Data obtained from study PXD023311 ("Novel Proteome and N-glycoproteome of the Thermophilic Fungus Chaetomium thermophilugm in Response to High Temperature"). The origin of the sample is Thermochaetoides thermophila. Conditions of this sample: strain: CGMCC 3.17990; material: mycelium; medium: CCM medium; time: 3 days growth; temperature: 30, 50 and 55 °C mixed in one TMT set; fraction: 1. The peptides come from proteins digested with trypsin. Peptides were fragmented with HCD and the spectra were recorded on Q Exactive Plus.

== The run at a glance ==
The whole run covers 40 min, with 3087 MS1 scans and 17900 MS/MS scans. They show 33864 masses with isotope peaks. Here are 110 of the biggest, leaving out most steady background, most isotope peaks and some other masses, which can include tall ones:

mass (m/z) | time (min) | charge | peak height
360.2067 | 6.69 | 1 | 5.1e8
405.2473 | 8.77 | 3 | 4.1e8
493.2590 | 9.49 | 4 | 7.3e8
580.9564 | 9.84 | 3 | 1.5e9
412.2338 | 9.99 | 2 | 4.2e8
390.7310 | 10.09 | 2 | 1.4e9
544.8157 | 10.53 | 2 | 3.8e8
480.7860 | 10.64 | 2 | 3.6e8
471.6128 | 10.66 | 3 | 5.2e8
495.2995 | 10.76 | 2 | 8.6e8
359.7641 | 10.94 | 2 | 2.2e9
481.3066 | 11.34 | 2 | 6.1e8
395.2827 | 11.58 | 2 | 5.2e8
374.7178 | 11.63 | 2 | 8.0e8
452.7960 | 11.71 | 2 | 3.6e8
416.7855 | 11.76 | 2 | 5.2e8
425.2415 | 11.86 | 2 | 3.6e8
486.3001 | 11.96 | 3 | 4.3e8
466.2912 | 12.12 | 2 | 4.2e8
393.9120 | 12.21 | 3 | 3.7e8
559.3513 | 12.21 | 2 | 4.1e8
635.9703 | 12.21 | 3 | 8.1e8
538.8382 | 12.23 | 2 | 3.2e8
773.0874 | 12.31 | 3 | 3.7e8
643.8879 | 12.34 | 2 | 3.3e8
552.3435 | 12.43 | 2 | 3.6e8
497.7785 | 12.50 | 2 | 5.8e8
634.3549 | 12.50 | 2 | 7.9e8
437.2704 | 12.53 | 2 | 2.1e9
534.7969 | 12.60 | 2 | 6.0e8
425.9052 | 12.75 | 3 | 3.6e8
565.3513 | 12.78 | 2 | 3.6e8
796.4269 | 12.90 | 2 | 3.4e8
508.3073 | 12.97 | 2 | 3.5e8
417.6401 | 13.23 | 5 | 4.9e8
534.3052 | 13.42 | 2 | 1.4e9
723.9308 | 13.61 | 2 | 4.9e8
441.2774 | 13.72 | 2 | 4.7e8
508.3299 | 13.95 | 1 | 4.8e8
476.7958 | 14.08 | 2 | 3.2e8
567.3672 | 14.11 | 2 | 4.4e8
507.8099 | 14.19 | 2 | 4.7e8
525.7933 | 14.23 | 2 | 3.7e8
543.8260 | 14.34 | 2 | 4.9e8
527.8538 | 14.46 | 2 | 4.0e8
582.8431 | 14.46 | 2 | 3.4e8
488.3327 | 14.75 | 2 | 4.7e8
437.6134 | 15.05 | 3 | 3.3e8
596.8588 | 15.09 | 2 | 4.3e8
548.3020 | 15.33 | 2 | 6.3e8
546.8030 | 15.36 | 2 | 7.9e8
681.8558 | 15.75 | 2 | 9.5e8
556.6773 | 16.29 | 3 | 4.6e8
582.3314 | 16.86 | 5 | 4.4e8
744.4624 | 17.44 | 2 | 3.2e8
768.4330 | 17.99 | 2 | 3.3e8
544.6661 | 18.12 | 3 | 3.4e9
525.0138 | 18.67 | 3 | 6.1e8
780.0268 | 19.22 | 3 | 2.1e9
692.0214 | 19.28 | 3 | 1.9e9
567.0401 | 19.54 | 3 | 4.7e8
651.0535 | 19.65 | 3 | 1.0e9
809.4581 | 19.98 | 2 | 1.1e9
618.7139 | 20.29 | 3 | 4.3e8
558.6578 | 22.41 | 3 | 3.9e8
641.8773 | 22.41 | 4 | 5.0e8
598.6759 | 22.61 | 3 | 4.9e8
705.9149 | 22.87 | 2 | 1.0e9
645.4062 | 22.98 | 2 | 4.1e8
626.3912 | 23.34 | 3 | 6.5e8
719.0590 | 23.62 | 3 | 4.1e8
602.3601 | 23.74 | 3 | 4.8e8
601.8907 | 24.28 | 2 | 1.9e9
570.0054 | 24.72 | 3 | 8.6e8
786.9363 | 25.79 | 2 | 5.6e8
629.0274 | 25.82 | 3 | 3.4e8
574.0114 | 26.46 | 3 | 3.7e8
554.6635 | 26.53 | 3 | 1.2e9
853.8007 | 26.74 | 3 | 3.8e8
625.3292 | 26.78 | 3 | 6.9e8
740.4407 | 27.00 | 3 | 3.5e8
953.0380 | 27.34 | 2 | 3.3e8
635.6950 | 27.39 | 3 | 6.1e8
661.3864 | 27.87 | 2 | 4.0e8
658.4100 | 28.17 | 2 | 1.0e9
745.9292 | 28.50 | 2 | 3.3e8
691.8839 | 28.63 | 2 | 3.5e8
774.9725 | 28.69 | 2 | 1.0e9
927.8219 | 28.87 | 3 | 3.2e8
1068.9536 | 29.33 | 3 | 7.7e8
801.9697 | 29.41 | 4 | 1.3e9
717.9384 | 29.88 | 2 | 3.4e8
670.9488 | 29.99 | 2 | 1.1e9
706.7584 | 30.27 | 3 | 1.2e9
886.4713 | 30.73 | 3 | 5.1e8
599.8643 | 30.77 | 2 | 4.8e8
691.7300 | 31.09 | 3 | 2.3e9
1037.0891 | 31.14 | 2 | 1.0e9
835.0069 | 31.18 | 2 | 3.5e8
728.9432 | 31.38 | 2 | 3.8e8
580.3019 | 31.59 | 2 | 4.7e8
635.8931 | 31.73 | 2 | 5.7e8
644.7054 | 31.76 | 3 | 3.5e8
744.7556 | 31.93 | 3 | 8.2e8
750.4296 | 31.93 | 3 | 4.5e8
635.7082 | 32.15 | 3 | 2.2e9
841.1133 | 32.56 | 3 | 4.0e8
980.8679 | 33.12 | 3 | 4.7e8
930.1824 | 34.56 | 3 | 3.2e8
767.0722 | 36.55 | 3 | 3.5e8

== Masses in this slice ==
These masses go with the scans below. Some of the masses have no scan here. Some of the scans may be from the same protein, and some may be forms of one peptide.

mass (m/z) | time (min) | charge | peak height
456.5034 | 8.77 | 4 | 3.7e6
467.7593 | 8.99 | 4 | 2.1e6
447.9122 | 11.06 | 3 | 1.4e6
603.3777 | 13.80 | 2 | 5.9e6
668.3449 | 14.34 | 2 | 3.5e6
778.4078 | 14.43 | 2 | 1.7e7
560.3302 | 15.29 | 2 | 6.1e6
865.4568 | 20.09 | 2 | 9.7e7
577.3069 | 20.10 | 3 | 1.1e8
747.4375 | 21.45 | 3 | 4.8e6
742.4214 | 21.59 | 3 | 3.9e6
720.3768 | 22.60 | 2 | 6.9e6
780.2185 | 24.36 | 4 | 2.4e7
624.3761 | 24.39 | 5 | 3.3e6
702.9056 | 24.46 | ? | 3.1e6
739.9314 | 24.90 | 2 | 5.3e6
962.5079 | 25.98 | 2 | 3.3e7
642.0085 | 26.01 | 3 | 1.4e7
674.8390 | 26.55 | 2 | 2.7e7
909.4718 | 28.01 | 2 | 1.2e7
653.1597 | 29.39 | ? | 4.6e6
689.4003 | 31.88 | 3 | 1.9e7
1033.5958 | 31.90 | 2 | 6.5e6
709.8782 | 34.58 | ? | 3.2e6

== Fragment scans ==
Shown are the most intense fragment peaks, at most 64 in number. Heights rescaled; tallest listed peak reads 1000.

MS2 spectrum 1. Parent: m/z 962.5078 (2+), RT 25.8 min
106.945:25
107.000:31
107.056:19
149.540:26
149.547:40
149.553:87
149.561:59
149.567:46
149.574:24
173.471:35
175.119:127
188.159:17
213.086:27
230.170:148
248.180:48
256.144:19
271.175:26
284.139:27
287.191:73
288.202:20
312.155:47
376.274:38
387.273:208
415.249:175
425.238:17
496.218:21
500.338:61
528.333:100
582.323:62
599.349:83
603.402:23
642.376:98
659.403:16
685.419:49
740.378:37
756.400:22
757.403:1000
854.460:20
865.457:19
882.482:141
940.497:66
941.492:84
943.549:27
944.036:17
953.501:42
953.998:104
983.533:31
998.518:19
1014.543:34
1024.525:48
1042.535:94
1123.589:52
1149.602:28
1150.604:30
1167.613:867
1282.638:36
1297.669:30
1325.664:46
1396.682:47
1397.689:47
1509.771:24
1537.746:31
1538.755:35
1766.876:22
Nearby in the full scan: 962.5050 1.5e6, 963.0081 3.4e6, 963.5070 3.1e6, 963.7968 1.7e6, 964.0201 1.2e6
Peak labels:
- y1 +R, 175.12
- y2 +I, 288.20
- y3 +V, 387.27
- y5 +PD, 599.35
- y7 +PW, 882.48
- y8 +T, 983.53
- y10 +PS, 1167.61
- y11 +D, 1282.64
- y12 +N, 1396.68
- y13 +I, 1509.77
- b1 +(tmt)-G, 287.19
- b2 +Q, 415.25
- b3 +I, 528.33
- b4 +N, 642.38
- b5 +D, 757.40
- b6 +P, 854.46
- b7 +S, 941.49
- b8 +T, 1042.54
- b10 +PW, 1325.66
- b12 +PD, 1537.75
- y2-NH3, 271.18
- y5-NH3, 582.32
- y7-NH3, 865.46
- y10-H2O, 1149.60
- b5-NH3, 740.38
- b8-H2O, 1024.53
- a3, 500.34
- a8, 1014.54
- a10, 1297.67
- p-H2O++, 953.50
- p-NH3++, 954.00
- internal DP, 213.09
- internal PW-CO, 256.14
- internal PW, 284.14
- internal PDV, 312.16
- internal PDVI, 425.24
- internal PWPD, 496.22
- cleaved tag, 230.17
- y10-H2O isotope, 1150.60
- y12 isotope, 1397.69
- b12 isotope, 1538.76
First choice: (tmt)-GQINDPSTPWPDVIR
Est. probability: 99%

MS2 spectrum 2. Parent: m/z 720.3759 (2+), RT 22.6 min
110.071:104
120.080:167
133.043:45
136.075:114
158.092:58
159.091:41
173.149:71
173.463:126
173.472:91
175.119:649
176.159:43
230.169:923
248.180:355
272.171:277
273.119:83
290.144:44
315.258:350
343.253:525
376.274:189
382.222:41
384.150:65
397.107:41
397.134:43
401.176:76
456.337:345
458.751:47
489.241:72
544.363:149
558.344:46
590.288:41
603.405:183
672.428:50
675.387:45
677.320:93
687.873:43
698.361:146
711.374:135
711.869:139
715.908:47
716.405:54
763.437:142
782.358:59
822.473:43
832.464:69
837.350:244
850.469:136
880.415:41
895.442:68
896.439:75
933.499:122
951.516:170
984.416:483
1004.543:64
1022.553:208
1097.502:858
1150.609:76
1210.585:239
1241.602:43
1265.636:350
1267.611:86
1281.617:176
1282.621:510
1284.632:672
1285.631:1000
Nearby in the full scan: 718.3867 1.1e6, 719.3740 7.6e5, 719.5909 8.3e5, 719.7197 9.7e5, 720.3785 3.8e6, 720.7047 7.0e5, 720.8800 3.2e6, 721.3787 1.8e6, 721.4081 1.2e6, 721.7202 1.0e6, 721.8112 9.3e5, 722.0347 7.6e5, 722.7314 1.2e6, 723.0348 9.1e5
Peak labels:
- y1 +R, 175.12
- y2 +D, 290.14
- y4 +AQ, 489.24
- y5 +T, 590.29
- y6 +S, 677.32
- y7 +C(cam), 837.35
- y8 +F, 984.42
- y9 +L, 1097.50
- b1 +(tmt)-I, 343.25
- b2 +L, 456.34
- b3 +F, 603.41
- b4 +C(cam), 763.44
- b5 +S, 850.47
- b6 +T, 951.52
- b7 +A, 1022.55
- b8 +Q, 1150.61
- b9 +D, 1265.64
- y1-NH3, 158.09
- y2-NH3, 273.12
- y3-NH3, 401.18
- b5-H2O, 832.46
- b6-H2O, 933.50
- b7-H2O, 1004.54
- a1, 315.26
- a5, 822.47
- p-H2O++, 711.37
- p-NH3++, 711.87
- imm F, 120.08
- imm C(cam), 133.04
- cleaved tag, 230.17
First choice: (tmt)-ILFC(cam)STAQDR
Est. probability: 99%

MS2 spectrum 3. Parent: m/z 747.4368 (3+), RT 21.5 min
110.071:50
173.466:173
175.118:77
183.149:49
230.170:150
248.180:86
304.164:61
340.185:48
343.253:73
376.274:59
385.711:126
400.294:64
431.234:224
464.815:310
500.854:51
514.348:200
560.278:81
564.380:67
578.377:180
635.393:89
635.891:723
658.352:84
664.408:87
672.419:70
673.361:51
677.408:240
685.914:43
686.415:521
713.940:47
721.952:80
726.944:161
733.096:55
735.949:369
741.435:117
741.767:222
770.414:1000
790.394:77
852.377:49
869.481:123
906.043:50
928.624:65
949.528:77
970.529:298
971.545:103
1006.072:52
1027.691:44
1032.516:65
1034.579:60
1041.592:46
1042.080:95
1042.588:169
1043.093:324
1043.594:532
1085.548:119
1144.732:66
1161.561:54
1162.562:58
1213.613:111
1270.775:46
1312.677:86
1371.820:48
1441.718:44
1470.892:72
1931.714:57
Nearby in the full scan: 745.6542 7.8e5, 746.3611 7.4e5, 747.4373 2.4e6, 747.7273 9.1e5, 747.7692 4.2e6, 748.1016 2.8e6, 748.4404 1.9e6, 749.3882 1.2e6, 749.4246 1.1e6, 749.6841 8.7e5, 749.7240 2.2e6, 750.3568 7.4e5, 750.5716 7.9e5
Peak labels:
- y1 +R, 175.12
- y4 +AGQ, 431.23
- y5 +E, 560.28
- y6 +L, 673.36
- y7 +P, 770.41
- y7++, 385.71
- y8 +V, 869.48
- y9 +T, 970.53
- y10 +D, 1085.55
- y11 +Q, 1213.61
- y12 +V, 1312.68
- y13 +E, 1441.72
- y15++ +K(tmt)V, 949.53
- b1 +(tmt)-I, 343.25
- b3++ +K(tmt)V, 400.29
- b4 +E, 928.62
- b4++, 464.82
- b5 +V, 1027.69
- b5++, 514.35
- b6++ +Q, 578.38
- b7 +D, 1270.78
- b7++, 635.89
- b8 +T, 1371.82
- b8++, 686.42
- b9 +V, 1470.89
- b9++, 735.95
- b8-H2O++, 677.41
- b9-H2O++, 726.94
- p-H2O+++, 741.44
- p-NH3+++, 741.77
- internal PLE, 340.19
- cleaved tag, 230.17
First choice: (tmt)-IK(tmt)VEVQDTVPLEAGQR
Est. probability: 99%

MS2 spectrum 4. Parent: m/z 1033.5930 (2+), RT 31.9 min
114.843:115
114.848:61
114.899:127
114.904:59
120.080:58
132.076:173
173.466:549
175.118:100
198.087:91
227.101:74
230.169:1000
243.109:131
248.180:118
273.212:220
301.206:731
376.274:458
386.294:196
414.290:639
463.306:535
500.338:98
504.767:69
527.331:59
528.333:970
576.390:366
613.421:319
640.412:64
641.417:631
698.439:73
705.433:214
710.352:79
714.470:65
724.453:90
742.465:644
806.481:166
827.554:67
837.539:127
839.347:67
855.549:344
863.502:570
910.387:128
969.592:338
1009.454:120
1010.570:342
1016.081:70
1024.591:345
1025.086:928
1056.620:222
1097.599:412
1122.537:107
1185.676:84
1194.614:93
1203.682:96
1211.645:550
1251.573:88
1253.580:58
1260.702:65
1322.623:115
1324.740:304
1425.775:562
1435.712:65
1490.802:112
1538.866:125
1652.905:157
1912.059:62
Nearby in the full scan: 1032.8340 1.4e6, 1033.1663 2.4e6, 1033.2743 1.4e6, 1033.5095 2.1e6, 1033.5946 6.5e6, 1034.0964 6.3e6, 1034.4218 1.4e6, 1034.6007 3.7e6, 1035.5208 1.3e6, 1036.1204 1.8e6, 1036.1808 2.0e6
Peak labels:
- y1 +K(tmt), 376.27
- y2 +S, 463.31
- y3 +L, 576.39
- y4 +E, 705.43
- y5 +T, 806.48
- y6 +G, 863.50
- y7 +F, 1010.57
- y8 +S, 1097.60
- y9 +N, 1211.65
- y11 +TL, 1425.78
- y12 +I, 1538.87
- y13 +N, 1652.91
- b1 +(tmt)-A, 301.21
- b2 +I, 414.29
- b3 +N, 528.33
- b4 +I, 641.42
- b5 +T, 742.47
- b6 +L, 855.55
- b7 +N, 969.59
- b8 +S, 1056.62
- b9 +F, 1203.68
- b10 +G, 1260.70
- b12 +TE, 1490.80
- y9-NH3, 1194.61
- b5-H2O, 724.45
- b6-H2O, 837.54
- b9-H2O, 1185.68
- a1, 273.21
- a2, 386.29
- a3, 500.34
- a4, 613.42
- a5, 714.47
- a6, 827.55
- p-H2O++, 1024.59
- p-NH3++, 1025.09
- imm F, 120.08
- cleaved tag, 230.17
First choice: (tmt)-AINITLNSFGTELSK(tmt)
Est. probability: 99%

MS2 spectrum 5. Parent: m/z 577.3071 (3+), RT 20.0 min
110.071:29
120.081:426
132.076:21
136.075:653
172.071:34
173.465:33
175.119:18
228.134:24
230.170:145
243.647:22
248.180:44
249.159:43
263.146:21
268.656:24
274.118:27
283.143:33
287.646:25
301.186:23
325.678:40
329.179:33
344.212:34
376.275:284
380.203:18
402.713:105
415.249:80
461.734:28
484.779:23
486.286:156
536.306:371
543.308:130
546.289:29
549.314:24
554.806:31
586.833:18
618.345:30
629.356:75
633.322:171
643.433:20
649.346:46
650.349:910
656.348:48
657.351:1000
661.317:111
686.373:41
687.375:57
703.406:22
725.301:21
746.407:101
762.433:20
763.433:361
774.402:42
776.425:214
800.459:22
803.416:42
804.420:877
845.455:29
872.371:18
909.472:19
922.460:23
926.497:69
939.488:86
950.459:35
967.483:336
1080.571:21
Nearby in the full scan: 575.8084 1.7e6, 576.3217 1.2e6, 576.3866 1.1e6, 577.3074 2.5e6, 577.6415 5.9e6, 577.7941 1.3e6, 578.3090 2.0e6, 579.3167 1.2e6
Peak labels:
- y1 +K(tmt), 376.28
- y2 +C(cam), 536.31
- y2++, 268.66
- y3 +N, 650.35
- y3++, 325.68
- y4 +I, 763.43
- y5 +Y, 926.50
- b1 +(tmt)-N, 344.21
- b2 +A, 415.25
- b3 +A, 486.29
- b4 +G, 543.31
- b5 +N, 657.35
- b6 +F, 804.42
- b7 +Y, 967.48
- b8 +I, 1080.57
- y3-NH3, 633.32
- y4-NH3, 746.41
- y5-NH3, 909.47
- b7-NH3, 950.46
- a5, 629.36
- a6, 776.43
- a7, 939.49
- internal GN, 172.07
- internal IN, 228.13
- imm F, 120.08
- imm Y, 136.08
- cleaved tag, 230.17
First choice: (tmt)-NAAGNFYINC(cam)K(tmt)
Est. probability: 99%

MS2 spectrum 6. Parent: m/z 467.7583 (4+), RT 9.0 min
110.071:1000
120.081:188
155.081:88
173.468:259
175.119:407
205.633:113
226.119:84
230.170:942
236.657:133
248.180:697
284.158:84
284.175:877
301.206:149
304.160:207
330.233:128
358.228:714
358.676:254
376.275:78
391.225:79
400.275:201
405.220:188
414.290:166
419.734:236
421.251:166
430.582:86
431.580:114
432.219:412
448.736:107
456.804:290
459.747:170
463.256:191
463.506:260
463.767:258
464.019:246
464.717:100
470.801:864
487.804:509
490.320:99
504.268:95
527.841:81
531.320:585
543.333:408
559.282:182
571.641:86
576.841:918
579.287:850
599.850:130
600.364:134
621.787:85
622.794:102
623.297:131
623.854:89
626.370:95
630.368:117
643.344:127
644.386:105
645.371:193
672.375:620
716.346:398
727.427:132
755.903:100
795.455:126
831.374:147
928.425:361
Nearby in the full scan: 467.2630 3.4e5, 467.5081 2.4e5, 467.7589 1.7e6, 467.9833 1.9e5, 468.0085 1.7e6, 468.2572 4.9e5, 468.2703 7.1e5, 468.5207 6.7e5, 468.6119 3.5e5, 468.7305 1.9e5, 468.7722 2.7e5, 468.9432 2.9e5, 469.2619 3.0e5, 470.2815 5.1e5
Peak labels:
- y1 +R, 175.12
- y2 +E, 304.16
- y3 +Q, 432.22
- y4 +F, 579.29
- y5 +H, 716.35
- y5++, 358.68
- y6 +D, 831.37
- y7 +P, 928.43
- y7++, 464.72
- y8++ +K(tmt), 643.34
- y10++ +PQ, 755.90
- y10+++, 504.27
- b1 +(tmt)-Q, 358.23
- b4++ +PQK(tmt), 470.80
- b6++ +PD, 576.84
- b7++ +H, 645.37
- b7+++, 430.58
- a1, 330.23
- p-H2O++++, 463.26
- p-NH3++++, 463.51
- internal PQ, 226.12
- internal PQK(tmt)PD, 795.46
- imm H, 110.07
- imm F, 120.08
- cleaved tag, 230.17
First choice: (tmt)-QPQK(tmt)PDHFQER
Est. probability: 99%

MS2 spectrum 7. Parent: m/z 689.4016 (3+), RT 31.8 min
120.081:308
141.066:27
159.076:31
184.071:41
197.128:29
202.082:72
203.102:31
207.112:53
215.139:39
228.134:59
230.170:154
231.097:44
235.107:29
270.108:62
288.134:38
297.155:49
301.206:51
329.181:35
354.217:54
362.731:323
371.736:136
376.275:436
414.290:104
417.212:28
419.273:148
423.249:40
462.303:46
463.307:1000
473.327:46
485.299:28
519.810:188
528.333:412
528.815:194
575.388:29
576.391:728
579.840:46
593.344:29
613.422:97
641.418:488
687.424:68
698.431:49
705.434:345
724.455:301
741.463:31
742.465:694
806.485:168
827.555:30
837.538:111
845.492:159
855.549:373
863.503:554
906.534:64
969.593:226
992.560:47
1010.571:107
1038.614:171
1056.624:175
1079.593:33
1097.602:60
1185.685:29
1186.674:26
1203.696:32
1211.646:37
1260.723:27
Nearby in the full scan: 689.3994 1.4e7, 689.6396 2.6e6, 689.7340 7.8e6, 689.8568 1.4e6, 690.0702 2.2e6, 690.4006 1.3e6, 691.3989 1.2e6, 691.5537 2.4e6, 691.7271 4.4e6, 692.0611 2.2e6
Same neutral mass as scan 4, in a different charge state and at about the same time. The peaks in common include scan 4's y2, y3, y4, y5, y6, y7, y8 and y9.
Peak labels:
- y1 +K(tmt), 376.28
- y2 +S, 463.31
- y3 +L, 576.39
- y4 +E, 705.43
- y5 +T, 806.49
- y6 +G, 863.50
- y7 +F, 1010.57
- y8 +S, 1097.60
- y9 +N, 1211.65
- b1 +(tmt)-A, 301.21
- b2 +I, 414.29
- b3 +N, 528.33
- b4 +I, 641.42
- b5 +T, 742.47
- b6 +L, 855.55
- b7 +N, 969.59
- b8 +S, 1056.62
- b9 +F, 1203.70
- b10 +G, 1260.72
- y4-H2O, 687.42
- y6-H2O, 845.49
- y6-H2O++, 423.25
- y7-H2O, 992.56
- y8-H2O, 1079.59
- b5-H2O, 724.46
- b6-H2O, 837.54
- b8-H2O, 1038.61
- b9-H2O, 1185.69
- b9-NH3, 1186.67
- a4, 613.42
- a6, 827.56
- internal GT-H2O, 141.07
- internal GT, 159.08
- internal NS-H2O, 184.07
- internal IT-H2O, 197.13
- internal NS, 202.08
- internal TE-CO, 203.10
- internal SF-CO, 207.11
- internal IT, 215.14
- internal IN, 228.13
- internal TE, 231.10
- internal SF, 235.11
- internal NIT, 329.18
- imm F, 120.08
- cleaved tag, 230.17
First choice: (tmt)-AINITLNSFGTELSK(tmt)
Est. probability: 99%

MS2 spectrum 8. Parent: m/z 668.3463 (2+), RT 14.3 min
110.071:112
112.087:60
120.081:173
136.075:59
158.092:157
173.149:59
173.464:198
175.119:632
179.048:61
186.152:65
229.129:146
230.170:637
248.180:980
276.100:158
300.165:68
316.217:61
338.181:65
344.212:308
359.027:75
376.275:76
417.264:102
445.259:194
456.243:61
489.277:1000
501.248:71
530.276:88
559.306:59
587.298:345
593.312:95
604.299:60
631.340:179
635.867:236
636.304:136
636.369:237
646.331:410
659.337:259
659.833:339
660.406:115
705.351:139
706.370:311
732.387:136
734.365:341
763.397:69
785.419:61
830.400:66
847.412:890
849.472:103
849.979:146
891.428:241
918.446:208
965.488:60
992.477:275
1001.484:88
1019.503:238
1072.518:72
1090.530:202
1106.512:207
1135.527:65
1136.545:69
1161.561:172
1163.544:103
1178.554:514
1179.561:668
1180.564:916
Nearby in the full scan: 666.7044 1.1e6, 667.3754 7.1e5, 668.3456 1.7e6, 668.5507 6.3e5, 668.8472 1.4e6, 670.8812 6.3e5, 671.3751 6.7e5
Peak labels:
- y1 +R, 175.12
- y5, 489.28
- y6 +D, 604.30
- y7 +T, 705.35
- y8 +W, 891.43
- y9 +T, 992.48
- b1 +(tmt)-N, 344.21
- b2 +T, 445.26
- b3 +W, 631.34
- b4 +T, 732.39
- b5 +D, 847.41
- b6 +A, 918.45
- b7 +T, 1019.50
- b8 +A, 1090.53
- b9 +A, 1161.56
- y1-NH3, 158.09
- y2-NH3, 229.13
- y3-NH3, 300.17
- b7-H2O, 1001.48
- b8-H2O, 1072.52
- a1, 316.22
- a2, 417.26
- p-H2O++, 659.34
- p-NH3++, 659.83
- imm R-NH3, 112.09
- cleaved tag, 230.17
First choice: (tmt)-NTWTDATAAR
Est. probability: 99%

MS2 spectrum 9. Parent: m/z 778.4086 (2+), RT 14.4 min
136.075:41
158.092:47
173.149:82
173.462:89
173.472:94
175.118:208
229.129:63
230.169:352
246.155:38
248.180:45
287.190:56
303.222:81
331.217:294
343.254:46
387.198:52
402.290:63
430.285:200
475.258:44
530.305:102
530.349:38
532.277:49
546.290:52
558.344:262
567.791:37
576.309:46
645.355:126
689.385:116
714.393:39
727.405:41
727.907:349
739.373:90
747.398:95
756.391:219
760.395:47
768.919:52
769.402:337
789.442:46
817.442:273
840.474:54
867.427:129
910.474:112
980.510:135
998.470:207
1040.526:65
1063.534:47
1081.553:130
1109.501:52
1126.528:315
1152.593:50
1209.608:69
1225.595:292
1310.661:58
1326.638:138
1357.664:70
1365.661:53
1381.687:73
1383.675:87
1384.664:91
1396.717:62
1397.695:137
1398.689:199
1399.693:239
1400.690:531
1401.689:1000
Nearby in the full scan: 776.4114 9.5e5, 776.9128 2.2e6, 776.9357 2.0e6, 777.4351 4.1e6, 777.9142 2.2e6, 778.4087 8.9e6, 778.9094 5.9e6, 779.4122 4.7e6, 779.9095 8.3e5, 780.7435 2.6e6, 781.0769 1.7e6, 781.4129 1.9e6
Peak labels:
- y1 +R, 175.12
- y2 +A, 246.16
- y5 +AGT, 475.26
- y6 +T, 576.31
- y7 +Y, 739.37
- y8 +Q, 867.43
- y9 +M, 998.47
- y10 +Q, 1126.53
- y11 +V, 1225.60
- b1 +(tmt)-T, 331.22
- b2 +V, 430.29
- b3 +Q, 558.34
- b4 +M, 689.39
- b5 +Q, 817.44
- b6 +Y, 980.51
- b7 +T, 1081.55
- b8 +A, 1152.59
- b9 +G, 1209.61
- b10 +T, 1310.66
- b11 +A, 1381.69
- y1-NH3, 158.09
- y2-NH3, 229.13
- y4-NH3, 387.20
- y10-NH3, 1109.50
- b7-H2O, 1063.53
- a1, 303.22
- a2, 402.29
- a3, 530.35
- a5, 789.44
- p-H2O++, 769.40
- imm Y, 136.08
- cleaved tag, 230.17
First choice: (tmt)-TVQMQYTAGTAR
Est. probability: 99%

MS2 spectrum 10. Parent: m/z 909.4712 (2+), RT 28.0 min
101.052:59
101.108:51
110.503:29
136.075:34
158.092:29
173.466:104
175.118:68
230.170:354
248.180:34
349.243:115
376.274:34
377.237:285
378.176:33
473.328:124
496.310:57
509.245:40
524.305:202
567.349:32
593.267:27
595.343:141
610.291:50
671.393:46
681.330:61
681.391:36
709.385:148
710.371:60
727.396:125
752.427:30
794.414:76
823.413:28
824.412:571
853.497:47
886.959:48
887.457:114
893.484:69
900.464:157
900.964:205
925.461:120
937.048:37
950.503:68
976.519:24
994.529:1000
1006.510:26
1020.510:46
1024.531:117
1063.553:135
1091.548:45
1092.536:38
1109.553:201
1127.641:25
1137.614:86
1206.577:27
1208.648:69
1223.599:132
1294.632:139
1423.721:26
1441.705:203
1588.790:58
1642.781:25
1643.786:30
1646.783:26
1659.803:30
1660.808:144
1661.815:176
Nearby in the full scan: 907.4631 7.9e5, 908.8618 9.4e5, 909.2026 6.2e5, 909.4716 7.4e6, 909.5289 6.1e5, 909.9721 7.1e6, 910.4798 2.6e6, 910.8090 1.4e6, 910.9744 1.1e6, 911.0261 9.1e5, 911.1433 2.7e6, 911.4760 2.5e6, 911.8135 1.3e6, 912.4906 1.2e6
Peak labels: none made
First choice: no reliable match

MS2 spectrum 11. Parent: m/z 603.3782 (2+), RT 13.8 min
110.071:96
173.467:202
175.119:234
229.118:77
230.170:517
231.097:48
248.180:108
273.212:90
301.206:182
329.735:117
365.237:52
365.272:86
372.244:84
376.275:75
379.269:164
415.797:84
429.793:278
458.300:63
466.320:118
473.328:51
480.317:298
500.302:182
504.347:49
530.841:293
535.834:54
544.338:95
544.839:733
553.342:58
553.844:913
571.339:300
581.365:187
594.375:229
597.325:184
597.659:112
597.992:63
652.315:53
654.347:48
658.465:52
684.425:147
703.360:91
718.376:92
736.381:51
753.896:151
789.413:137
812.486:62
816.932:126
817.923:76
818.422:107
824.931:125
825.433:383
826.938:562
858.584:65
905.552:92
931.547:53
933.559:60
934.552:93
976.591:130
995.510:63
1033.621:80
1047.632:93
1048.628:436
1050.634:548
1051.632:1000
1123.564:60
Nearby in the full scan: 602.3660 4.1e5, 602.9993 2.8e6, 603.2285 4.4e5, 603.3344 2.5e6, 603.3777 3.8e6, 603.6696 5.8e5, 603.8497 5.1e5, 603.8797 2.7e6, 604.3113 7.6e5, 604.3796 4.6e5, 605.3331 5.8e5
Peak labels:
- y6, 905.55
- b1 +(tmt)-A, 301.21
- b2 +K(tmt), 658.47
- b4 +VT, 858.58
- b4++, 429.79
- b5++ +T, 480.32
- b6++ +E, 544.84
- y2-H2O, 229.12
- b6-H2O++, 535.83
- a1, 273.21
- p-H2O++, 594.38
- cleaved tag, 230.17
First choice: (tmt)-AK(tmt)VTTEV
Est. probability: 50%
Also possible: something else - 50%

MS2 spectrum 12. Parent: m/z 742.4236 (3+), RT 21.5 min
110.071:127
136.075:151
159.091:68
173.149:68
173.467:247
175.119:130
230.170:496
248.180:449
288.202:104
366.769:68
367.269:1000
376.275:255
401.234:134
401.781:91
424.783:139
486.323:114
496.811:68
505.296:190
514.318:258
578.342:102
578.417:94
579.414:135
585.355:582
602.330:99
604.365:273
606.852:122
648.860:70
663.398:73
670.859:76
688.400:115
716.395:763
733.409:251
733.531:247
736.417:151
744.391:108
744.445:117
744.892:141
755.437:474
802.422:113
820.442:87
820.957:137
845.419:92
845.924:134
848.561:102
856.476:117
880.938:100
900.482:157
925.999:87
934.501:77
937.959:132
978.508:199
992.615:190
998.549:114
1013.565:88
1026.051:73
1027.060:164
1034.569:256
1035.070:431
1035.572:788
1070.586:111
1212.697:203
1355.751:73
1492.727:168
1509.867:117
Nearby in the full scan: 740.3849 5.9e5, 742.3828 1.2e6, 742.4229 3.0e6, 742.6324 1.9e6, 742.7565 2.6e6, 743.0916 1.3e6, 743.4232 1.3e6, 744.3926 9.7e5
Peak labels:
- y1 +K(tmt), 376.28
- y2 +K(tmt), 733.53
- y2++, 367.27
- y3 +N(deam), 848.56
- y3++, 424.78
- y5 +GS, 992.62
- y5++, 496.81
- y6++ +Y, 578.34
- y7 +G, 1212.70
- y7++, 606.85
- y8++ +I, 663.40
- y10 +PS, 1509.87
- y10++, 755.44
- y11++ +M, 820.96
- y12++ +A, 856.48
- b2 +(tmt)-GN, 401.23
- b3 +L, 514.32
- b4 +A, 585.36
- b5 +M, 716.40
- b7 +PS, 900.48
- b8 +I, 1013.57
- b9 +G, 1070.59
- b13, 1492.73
- a3, 486.32
- a5, 688.40
- p-H2O+++, 736.42
- imm Y, 136.08
- cleaved tag, 230.17
First choice: (tmt)-GNLAMPSIGYGSN(deam)K(tmt)K(tmt)
Est. probability: 99%

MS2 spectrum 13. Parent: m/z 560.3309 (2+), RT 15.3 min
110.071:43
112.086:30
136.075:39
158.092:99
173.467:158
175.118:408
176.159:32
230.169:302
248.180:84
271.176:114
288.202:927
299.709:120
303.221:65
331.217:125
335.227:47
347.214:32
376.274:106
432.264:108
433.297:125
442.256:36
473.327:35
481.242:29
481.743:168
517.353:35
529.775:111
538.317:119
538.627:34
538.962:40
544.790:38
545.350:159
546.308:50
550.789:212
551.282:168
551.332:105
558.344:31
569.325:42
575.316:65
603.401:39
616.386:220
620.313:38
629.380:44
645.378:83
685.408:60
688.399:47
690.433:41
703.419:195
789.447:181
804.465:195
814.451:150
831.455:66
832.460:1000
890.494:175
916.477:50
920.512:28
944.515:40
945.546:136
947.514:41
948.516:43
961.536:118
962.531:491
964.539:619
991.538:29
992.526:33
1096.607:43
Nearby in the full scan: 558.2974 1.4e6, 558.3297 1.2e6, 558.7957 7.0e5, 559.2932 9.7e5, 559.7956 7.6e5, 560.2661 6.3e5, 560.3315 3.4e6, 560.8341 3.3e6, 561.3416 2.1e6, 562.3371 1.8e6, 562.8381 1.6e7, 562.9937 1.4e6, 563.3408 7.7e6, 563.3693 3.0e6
Peak labels:
- y1 +R, 175.12
- y2 +I, 288.20
- y5 +ASE, 575.32
- y6 +I, 688.40
- y7 +T, 789.45
- b1 +(tmt)-T, 331.22
- b2 +T, 432.26
- b3 +I, 545.35
- b4 +A, 616.39
- b5 +S, 703.42
- b6 +E, 832.46
- b7 +I, 945.55
- y1-NH3, 158.09
- y2-NH3, 271.18
- b5-H2O, 685.41
- b6-H2O, 814.45
- a1, 303.22
- a3, 517.35
- a6, 804.47
- p-H2O++, 551.33
- imm R-NH3, 112.09
- cleaved tag, 230.17
First choice: (tmt)-TTIASEIR
Est. probability: 99%

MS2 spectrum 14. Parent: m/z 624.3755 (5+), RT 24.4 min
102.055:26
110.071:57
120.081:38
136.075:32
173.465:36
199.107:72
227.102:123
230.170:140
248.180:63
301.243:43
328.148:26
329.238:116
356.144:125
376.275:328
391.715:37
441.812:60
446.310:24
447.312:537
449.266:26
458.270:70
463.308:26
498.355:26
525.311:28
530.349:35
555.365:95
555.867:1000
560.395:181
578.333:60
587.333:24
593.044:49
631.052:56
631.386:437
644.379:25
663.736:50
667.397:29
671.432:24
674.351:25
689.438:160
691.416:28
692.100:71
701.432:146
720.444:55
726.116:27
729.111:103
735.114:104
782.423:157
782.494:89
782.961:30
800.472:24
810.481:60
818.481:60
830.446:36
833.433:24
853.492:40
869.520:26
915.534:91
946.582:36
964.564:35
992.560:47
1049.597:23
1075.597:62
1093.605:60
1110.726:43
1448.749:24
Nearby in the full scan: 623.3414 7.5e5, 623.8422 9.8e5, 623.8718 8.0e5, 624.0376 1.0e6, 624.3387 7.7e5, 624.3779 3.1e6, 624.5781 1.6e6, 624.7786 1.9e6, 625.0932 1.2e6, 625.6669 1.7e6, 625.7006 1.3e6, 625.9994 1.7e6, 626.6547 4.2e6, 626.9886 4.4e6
Peak labels:
- y1 +K(tmt), 376.28
- y2 +A, 447.31
- y3 +L, 560.40
- y4 +E, 689.44
- y5 +E, 818.48
- y6 +P, 915.53
- y6++, 458.27
- b1 +(tmt)-V, 329.24
- b4++ +PVK(tmt), 441.81
- b5++ +L, 498.36
- b6 +D, 1110.73
- b6++, 555.87
- b10+++, 593.04
- b11++ +D, 946.58
- b11+++, 631.39
- b12+++ +P, 663.74
- b13+++ +I, 701.43
- b14+++ +T, 735.11
- b16+++ +PE, 810.48
- b17+++ +E, 853.49
- y4-H2O, 671.43
- y5-H2O, 800.47
- y6-H2O++, 449.27
- a1, 301.24
- internal TP, 199.11
- internal PE, 227.10
- internal TPE, 328.15
- internal PEE, 356.14
- internal DPPK(tmt), 667.40
- internal PPK(tmt)DD, 782.42
- internal PVK(tmt)LD, 782.49
- imm E, 102.06
- cleaved tag, 230.17
First choice: (tmt)-VPVK(tmt)LDPPK(tmt)DDPITPEELAK(tmt)
Est. probability: 99%

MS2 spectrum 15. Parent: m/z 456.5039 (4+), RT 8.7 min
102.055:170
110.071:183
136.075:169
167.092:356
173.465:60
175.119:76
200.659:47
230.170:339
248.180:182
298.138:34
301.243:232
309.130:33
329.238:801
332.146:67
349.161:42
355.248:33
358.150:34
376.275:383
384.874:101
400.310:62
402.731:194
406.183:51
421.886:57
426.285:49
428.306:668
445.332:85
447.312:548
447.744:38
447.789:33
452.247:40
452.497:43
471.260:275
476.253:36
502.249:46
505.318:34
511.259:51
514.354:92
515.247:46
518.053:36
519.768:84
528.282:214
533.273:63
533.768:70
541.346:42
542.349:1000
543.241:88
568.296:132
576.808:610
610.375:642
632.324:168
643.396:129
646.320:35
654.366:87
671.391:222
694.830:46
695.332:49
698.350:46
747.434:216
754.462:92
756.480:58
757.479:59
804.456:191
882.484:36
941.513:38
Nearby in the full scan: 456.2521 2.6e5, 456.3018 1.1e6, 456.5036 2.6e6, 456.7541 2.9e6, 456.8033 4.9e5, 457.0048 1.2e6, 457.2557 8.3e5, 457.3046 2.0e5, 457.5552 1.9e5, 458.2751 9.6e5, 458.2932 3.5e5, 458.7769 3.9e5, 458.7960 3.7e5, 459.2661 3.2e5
Peak labels:
- y1 +K(tmt), 376.28
- y2 +A, 447.31
- y3 +Y, 610.38
- y4 +H(cam), 804.46
- y4++, 402.73
- y5 +H, 941.51
- y5++, 471.26
- y6++ +N, 528.28
- y7++ +P, 576.81
- y7+++, 384.87
- y9++ +NE, 698.35
- b1 +(tmt)-V, 329.24
- b2 +V, 428.31
- b3 +N, 542.35
- b4 +E, 671.39
- b6 +PN, 882.48
- y6-NH3++, 519.77
- y7-NH3++, 568.30
- y8-H2O++, 632.32
- b4-NH3, 654.37
- a1, 301.24
- a2, 400.31
- a3, 514.35
- a4, 643.40
- p-NH3++++, 452.25
- internal HH(cam), 332.15
- internal PNH, 349.16
- internal H(cam)Y, 358.15
- internal PNHH(cam), 543.24
- imm E, 102.06
- imm H, 110.07
- imm Y, 136.08
- cleaved tag, 230.17
- p-NH3++++ isotope, 452.50
First choice: (tmt)-VVNEPNHH(cam)YAK(tmt)
Est. probability: 70%
Also possible: (tmt)-VVNEPNH(cam)HYAK(tmt) - 5%; something else - 25%

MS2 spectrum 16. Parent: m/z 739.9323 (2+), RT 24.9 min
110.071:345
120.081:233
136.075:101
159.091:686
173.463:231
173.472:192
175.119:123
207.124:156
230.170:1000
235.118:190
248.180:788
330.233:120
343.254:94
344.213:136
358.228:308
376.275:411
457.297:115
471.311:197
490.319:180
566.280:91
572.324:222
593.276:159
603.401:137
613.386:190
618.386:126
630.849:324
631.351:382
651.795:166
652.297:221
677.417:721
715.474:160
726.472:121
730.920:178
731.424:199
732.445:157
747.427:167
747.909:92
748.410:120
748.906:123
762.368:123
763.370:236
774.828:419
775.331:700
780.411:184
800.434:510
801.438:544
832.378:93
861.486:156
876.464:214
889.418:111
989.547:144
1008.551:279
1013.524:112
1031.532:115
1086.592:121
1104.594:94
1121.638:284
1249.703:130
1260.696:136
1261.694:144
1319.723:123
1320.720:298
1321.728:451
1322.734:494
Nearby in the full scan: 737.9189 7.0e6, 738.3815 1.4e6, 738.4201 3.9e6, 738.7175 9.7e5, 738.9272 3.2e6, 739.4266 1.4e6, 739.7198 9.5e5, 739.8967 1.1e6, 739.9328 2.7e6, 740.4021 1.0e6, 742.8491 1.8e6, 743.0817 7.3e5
Peak labels:
- y1 +K(tmt), 376.28
- y2 +N, 490.32
- y3 +I, 603.40
- y4 +E, 732.45
- y5 +E, 861.49
- y6 +F, 1008.55
- y7 +L, 1121.64
- b1 +(tmt)-Q, 358.23
- b2 +L, 471.31
- b3 +F, 618.39
- b4 +E, 747.43
- b5 +E, 876.46
- b6 +I, 989.55
- a1, 330.23
- p-H2O++, 730.92
- p-NH3++, 731.42
- imm F, 120.08
- cleaved tag, 230.17
First choice: (tmt)-QLFEEINK(tmt)
Est. probability: 99%

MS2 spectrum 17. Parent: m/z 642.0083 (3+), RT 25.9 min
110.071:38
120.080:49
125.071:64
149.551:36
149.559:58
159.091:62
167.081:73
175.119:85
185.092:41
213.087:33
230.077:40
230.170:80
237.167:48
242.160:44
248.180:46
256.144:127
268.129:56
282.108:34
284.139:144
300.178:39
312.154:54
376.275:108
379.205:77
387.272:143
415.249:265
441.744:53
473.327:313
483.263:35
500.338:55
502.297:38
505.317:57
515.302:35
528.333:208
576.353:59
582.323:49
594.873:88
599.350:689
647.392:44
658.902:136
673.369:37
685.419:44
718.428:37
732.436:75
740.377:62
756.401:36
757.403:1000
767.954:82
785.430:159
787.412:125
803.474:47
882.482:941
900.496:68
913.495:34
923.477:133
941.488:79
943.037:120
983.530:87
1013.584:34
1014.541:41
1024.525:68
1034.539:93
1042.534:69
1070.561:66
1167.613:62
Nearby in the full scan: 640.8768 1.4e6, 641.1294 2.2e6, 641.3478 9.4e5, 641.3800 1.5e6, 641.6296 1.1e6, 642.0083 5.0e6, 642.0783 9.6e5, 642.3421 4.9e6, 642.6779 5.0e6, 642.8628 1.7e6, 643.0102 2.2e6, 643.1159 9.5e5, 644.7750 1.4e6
Same neutral mass as scan 1, at another charge and at about the same time. Shared peaks include that scan's b7, b8, y1, y3, y5, y7, y8 and y10.
Peak labels:
- y1 +R, 175.12
- y3 +VI, 387.27
- y4 +D, 502.30
- y5 +P, 599.35
- y5++, 300.18
- y6 +W, 785.43
- y7 +P, 882.48
- y7++, 441.74
- y8 +T, 983.53
- y9 +S, 1070.56
- y10 +P, 1167.61
- b2 +(tmt)-GQ, 415.25
- b3 +I, 528.33
- b5 +ND, 757.40
- b7 +PS, 941.49
- b8 +T, 1042.53
- y5-NH3, 582.32
- y8-H2O++, 483.26
- b5-NH3, 740.38
- b7-H2O, 923.48
- b8-H2O, 1024.53
- a3, 500.34
- a7, 913.50
- a8, 1014.54
- internal PS-H2O, 167.08
- internal PS, 185.09
- internal DP, 213.09
- internal ND, 230.08
- internal PW-CO, 256.14
- internal PW, 284.14
- internal PDV, 312.15
- imm W, 159.09
- cleaved tag, 230.17
First choice: (tmt)-GQINDPSTPWPDVIR
Est. probability: 99%

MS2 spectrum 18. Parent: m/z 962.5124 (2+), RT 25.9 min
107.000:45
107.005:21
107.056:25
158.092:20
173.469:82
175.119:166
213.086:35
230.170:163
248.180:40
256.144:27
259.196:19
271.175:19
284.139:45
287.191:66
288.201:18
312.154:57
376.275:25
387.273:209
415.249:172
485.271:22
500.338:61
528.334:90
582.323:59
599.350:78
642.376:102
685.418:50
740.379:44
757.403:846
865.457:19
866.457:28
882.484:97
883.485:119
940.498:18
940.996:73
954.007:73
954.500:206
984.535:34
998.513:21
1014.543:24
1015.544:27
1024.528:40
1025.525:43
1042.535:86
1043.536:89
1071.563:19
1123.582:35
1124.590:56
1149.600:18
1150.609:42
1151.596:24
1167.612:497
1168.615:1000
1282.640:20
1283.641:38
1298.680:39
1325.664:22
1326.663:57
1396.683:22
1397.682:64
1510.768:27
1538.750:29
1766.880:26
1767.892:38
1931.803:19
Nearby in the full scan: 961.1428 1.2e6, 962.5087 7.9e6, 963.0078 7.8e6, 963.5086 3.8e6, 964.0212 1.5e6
Same neutral mass as scan 17, at another charge and at about the same time. Shared peaks include that scan's b3, b5, b8, y1, y3, y5, y7 and y10.
Peak labels:
- y1 +R, 175.12
- y2 +I, 288.20
- y3 +V, 387.27
- y5 +PD, 599.35
- y7 +PW, 882.48
- y10 +PST, 1167.61
- y11 +D, 1282.64
- y12 +N, 1396.68
- b1 +(tmt)-G, 287.19
- b2 +Q, 415.25
- b3 +I, 528.33
- b4 +N, 642.38
- b5 +D, 757.40
- b8 +PST, 1042.54
- b10 +PW, 1325.66
- y1-NH3, 158.09
- y2-NH3, 271.18
- y4-NH3, 485.27
- y5-NH3, 582.32
- y7-NH3, 865.46
- y10-H2O, 1149.60
- b5-NH3, 740.38
- b8-H2O, 1024.53
- a1, 259.20
- a3, 500.34
- a8, 1014.54
- internal DP, 213.09
- internal PW-CO, 256.14
- internal PW, 284.14
- internal PDV, 312.15
- cleaved tag, 230.17
- a8 isotope, 1015.54
- b8-H2O isotope, 1025.53
- b8 isotope, 1043.54
First choice: (tmt)-GQINDPSTPWPDVIR
Est. probability: 99%

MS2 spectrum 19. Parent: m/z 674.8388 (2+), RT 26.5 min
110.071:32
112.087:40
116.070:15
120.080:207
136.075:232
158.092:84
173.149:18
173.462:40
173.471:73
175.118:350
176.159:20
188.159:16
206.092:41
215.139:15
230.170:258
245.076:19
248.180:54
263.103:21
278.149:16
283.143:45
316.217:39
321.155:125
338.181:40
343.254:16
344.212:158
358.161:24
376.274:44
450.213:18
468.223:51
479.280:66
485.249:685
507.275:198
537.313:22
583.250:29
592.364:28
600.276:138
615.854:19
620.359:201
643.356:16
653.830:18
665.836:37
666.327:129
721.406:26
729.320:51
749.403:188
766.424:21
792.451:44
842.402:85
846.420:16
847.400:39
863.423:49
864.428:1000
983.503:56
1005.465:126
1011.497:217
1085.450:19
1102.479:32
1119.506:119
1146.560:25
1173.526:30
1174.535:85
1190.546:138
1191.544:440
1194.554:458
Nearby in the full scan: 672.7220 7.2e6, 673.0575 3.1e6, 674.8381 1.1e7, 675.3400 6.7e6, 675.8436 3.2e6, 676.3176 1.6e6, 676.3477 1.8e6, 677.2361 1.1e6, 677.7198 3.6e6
Peak labels:
- y1 +R, 175.12
- y2 +Y, 338.18
- y3 +F, 485.25
- y4 +D, 600.28
- y5 +E, 729.32
- y6 +L, 842.40
- y7 +Y, 1005.47
- b1 +(tmt)-N, 344.21
- b2 +Y, 507.28
- b3 +L, 620.36
- b4 +E, 749.40
- b5 +D, 864.43
- b6 +F, 1011.50
- y1-NH3, 158.09
- y2-NH3, 321.16
- y3-NH3, 468.22
- y4-NH3, 583.25
- b5-H2O, 846.42
- b5-NH3, 847.40
- a1, 316.22
- a2, 479.28
- a3, 592.36
- a4, 721.41
- a6, 983.50
- p-H2O++, 665.84
- p-NH3++, 666.33
- internal ED, 245.08
- internal DF, 263.10
- internal LED, 358.16
- imm R-NH3, 112.09
- imm F, 120.08
- imm Y, 136.08
- cleaved tag, 230.17
First choice: (tmt)-NYLEDFYR
Est. probability: 99%

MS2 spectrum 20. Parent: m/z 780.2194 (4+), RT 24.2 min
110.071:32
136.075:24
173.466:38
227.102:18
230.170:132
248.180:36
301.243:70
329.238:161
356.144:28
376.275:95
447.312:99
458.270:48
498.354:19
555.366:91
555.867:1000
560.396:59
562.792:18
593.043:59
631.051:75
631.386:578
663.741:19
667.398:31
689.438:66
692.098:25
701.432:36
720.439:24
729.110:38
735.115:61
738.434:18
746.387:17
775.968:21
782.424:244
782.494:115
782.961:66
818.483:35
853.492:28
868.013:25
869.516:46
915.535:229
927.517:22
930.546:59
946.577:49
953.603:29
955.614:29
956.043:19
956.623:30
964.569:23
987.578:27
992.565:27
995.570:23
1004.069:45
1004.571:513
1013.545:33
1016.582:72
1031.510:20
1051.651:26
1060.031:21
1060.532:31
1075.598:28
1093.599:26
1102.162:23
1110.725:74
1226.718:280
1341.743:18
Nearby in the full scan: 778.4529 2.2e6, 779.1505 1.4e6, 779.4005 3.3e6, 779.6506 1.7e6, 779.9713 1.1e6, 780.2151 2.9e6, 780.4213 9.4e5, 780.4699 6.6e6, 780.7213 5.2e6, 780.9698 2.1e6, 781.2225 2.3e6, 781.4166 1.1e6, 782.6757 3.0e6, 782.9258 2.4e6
The same neutral mass as scan 14, in a different charge state and at about the same time. The peaks in common include that scan's b17+++, y1, y2, y3, y4, y5, y6 and y6++.
Peak labels:
- y1 +K(tmt), 376.28
- y2 +A, 447.31
- y3 +L, 560.40
- y4 +E, 689.44
- y5 +E, 818.48
- y6 +P, 915.54
- y6++, 458.27
- y7 +T, 1016.58
- y9 +PI, 1226.72
- y10 +D, 1341.74
- y13++ +PK(tmt)D, 956.04
- y14++ +P, 1004.57
- y19+++, 930.55
- b1 +(tmt)-V, 329.24
- b5++, 498.35
- b6 +D, 1110.73
- b6++, 555.87
- b10+++, 593.04
- b11++ +D, 946.58
- b11+++, 631.39
- b12+++ +P, 663.74
- b13++ +I, 1051.65
- b13+++, 701.43
- b14++ +T, 1102.16
- b14+++, 735.12
- b17+++ +PEE, 853.49
- y14-H2O++, 995.57
- a1, 301.24
- p-NH3++++, 775.97
- internal PE, 227.10
- internal PEE, 356.14
- internal DPPK(tmt), 667.40
- internal PPK(tmt)DD, 782.42
- internal PVK(tmt)LD, 782.49
- cleaved tag, 230.17
First choice: (tmt)-VPVK(tmt)LDPPK(tmt)DDPITPEELAK(tmt)
Est. probability: 99%

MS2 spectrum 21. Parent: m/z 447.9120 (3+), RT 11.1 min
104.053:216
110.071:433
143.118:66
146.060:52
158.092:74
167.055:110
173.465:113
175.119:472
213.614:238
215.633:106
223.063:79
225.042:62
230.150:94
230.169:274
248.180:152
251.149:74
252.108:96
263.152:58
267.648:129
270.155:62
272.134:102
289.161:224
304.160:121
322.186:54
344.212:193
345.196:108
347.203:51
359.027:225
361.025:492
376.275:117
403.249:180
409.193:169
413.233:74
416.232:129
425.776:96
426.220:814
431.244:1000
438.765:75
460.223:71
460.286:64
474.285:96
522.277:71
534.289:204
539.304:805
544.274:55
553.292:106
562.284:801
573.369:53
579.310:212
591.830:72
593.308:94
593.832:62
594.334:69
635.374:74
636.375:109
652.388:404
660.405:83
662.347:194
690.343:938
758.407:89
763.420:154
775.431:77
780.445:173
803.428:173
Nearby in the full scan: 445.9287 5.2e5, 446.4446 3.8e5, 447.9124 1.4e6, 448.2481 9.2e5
Peak labels:
- y1 +R, 175.12
- y2 +N, 289.16
- y3 +H, 426.22
- y3++, 213.61
- y4 +I, 539.30
- y4++, 270.16
- y5 +I, 652.39
- y6 +Q, 780.45
- b1 +(tmt)-N, 344.21
- b2 +S, 431.24
- b3 +M, 562.28
- b4 +Q, 690.34
- b5 +I, 803.43
- y1-NH3, 158.09
- y2-NH3, 272.13
- y3-NH3, 409.19
- y4-NH3, 522.28
- y6-NH3, 763.42
- b2-H2O, 413.23
- b3-H2O, 544.27
- a2, 403.25
- a3, 534.29
- a4, 662.35
- a5, 775.43
- internal IH, 251.15
- internal HN, 252.11
- internal SMQI, 460.22
- imm M, 104.05
- imm H, 110.07
- cleaved tag, 230.17
First choice: (tmt)-NSMQIIHNR
Est. probability: 99%
Probably mixed in: (tmt)-DAHQSLLATR (3+, m/z 447.59): y3 347.20, b2 416.23, y4 460.29, b3 553.29, y5 573.37, y6 660.41

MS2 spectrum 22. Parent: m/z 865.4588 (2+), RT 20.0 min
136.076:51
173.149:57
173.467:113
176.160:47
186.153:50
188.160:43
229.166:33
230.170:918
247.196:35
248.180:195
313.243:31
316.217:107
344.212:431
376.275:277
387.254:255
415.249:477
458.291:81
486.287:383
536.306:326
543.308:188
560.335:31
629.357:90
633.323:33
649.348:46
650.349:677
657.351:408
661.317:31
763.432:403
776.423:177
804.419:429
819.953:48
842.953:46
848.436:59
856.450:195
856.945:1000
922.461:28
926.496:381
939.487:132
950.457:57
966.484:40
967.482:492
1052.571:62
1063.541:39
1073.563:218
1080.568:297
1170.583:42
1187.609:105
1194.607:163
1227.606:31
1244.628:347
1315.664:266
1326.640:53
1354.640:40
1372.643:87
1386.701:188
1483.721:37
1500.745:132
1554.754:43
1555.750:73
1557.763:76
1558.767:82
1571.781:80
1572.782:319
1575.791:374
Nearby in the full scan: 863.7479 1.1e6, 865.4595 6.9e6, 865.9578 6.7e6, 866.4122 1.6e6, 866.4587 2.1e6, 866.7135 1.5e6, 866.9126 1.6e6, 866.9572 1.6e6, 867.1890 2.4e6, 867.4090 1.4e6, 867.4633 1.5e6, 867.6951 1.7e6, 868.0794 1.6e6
Same neutral mass as scan 5, at another charge and at about the same time. Recurring here: that scan's b6, b7, b8, y1, y2, y3, y4 and y5.
Peak labels:
- y1 +K(tmt), 376.28
- y2 +C(cam), 536.31
- y3 +N, 650.35
- y4 +I, 763.43
- y5 +Y, 926.50
- y6 +F, 1073.56
- y7 +N, 1187.61
- y8 +G, 1244.63
- y9 +A, 1315.66
- y10 +A, 1386.70
- b1 +(tmt)-N, 344.21
- b2 +A, 415.25
- b3 +A, 486.29
- b4 +G, 543.31
- b5 +N, 657.35
- b6 +F, 804.42
- b7 +Y, 967.48
- b8 +I, 1080.57
- b9 +N, 1194.61
- b10 +C(cam), 1354.64
- y3-NH3, 633.32
- y7-NH3, 1170.58
- y8-NH3, 1227.61
- b7-NH3, 950.46
- b8-NH3, 1063.54
- a1, 316.22
- a2, 387.25
- a3, 458.29
- a5, 629.36
- a6, 776.42
- a7, 939.49
- a8, 1052.57
- a10, 1326.64
- p-H2O++, 856.45
- p-NH3++, 856.95
- imm Y, 136.08
- cleaved tag, 230.17
First choice: (tmt)-NAAGNFYINC(cam)K(tmt)
Est. probability: 99%

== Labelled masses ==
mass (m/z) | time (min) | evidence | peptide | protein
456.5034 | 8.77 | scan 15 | (tmt)-VVNEPNHH(cam)YAK(tmt) (uncertain) | L-glutamate gamma-semialdehyde dehydrogenase (G0SEX2), if the peptide is right
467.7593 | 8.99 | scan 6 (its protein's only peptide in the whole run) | (tmt)-QPQK(tmt)PDHFQER | Uncharacterized protein (G0SCF3) (rests on one peptide)
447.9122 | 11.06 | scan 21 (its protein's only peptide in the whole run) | (tmt)-NSMQIIHNR | DNA replication licensing factor MCM4 (G0SCG6) (rests on one peptide)
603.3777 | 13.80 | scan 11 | (tmt)-AK(tmt)VTTEV (uncertain) | 60S ribosomal protein L32-like protein (G0S6V4), if the peptide is right
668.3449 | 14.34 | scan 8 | (tmt)-NTWTDATAAR | DNA-directed RNA polymerase subunit (G0S9C1)
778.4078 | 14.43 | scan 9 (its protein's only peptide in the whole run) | (tmt)-TVQMQYTAGTAR | Orotidine 5'-phosphate decarboxylase (G0RYJ1) (rests on one peptide)
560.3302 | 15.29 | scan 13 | (tmt)-TTIASEIR | DNA-directed RNA polymerase subunit (G0S9C1)
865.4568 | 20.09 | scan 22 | (tmt)-NAAGNFYINC(cam)K(tmt) | L-glutamate gamma-semialdehyde dehydrogenase (G0SEX2)
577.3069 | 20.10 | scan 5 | (tmt)-NAAGNFYINC(cam)K(tmt) | L-glutamate gamma-semialdehyde dehydrogenase (G0SEX2)
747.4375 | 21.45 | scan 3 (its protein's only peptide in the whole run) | (tmt)-IK(tmt)VEVQDTVPLEAGQR | Elongation factor 1 alpha-like protein (G0S917) (rests on one peptide)
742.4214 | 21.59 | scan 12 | (tmt)-GNLAMPSIGYGSN(deam)K(tmt)K(tmt) | 60S ribosomal protein L32-like protein (G0S6V4)
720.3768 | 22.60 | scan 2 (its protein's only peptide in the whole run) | (tmt)-ILFC(cam)STAQDR | Uncharacterized protein (G0SFN5) (rests on one peptide)
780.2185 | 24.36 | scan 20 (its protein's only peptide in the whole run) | (tmt)-VPVK(tmt)LDPPK(tmt)DDPITPEELAK(tmt) | Putative heme binding protein (G0SDK1) (rests on one peptide)
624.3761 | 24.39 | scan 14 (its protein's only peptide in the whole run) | (tmt)-VPVK(tmt)LDPPK(tmt)DDPITPEELAK(tmt) | Putative heme binding protein (G0SDK1) (rests on one peptide)
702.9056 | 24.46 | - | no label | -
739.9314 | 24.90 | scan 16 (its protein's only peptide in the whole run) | (tmt)-QLFEEINK(tmt) | Uncharacterized protein (G0SDE0) (rests on one peptide)
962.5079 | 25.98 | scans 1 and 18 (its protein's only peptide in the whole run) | (tmt)-GQINDPSTPWPDVIR | Deacetylase-like protein (G0S5B8) (rests on one peptide)
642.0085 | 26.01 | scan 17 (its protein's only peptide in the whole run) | (tmt)-GQINDPSTPWPDVIR | Deacetylase-like protein (G0S5B8) (rests on one peptide)
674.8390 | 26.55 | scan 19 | (tmt)-NYLEDFYR | V-type proton ATPase subunit (G0RYF7)
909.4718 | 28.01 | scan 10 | no label | -
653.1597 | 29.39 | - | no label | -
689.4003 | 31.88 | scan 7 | (tmt)-AINITLNSFGTELSK(tmt) | V-type proton ATPase subunit (G0RYF7)
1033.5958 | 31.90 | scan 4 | (tmt)-AINITLNSFGTELSK(tmt) | V-type proton ATPase subunit (G0RYF7)
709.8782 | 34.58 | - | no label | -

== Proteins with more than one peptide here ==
- Scans 4, 7 and 19: 2 peptides of V-type proton ATPase subunit (CTHT_0006530, G0RYF7, Chaetomium thermophilum). These scans cover residues 184-191 and 220-234 of its 365 residues.
- Scans 8 and 13: 2 peptides of DNA-directed RNA polymerase subunit (CTHT_0045300, G0S9C1, Chaetomium thermophilum). These scans cover residues 1282-1291 and 1396-1403 of its 1541 residues.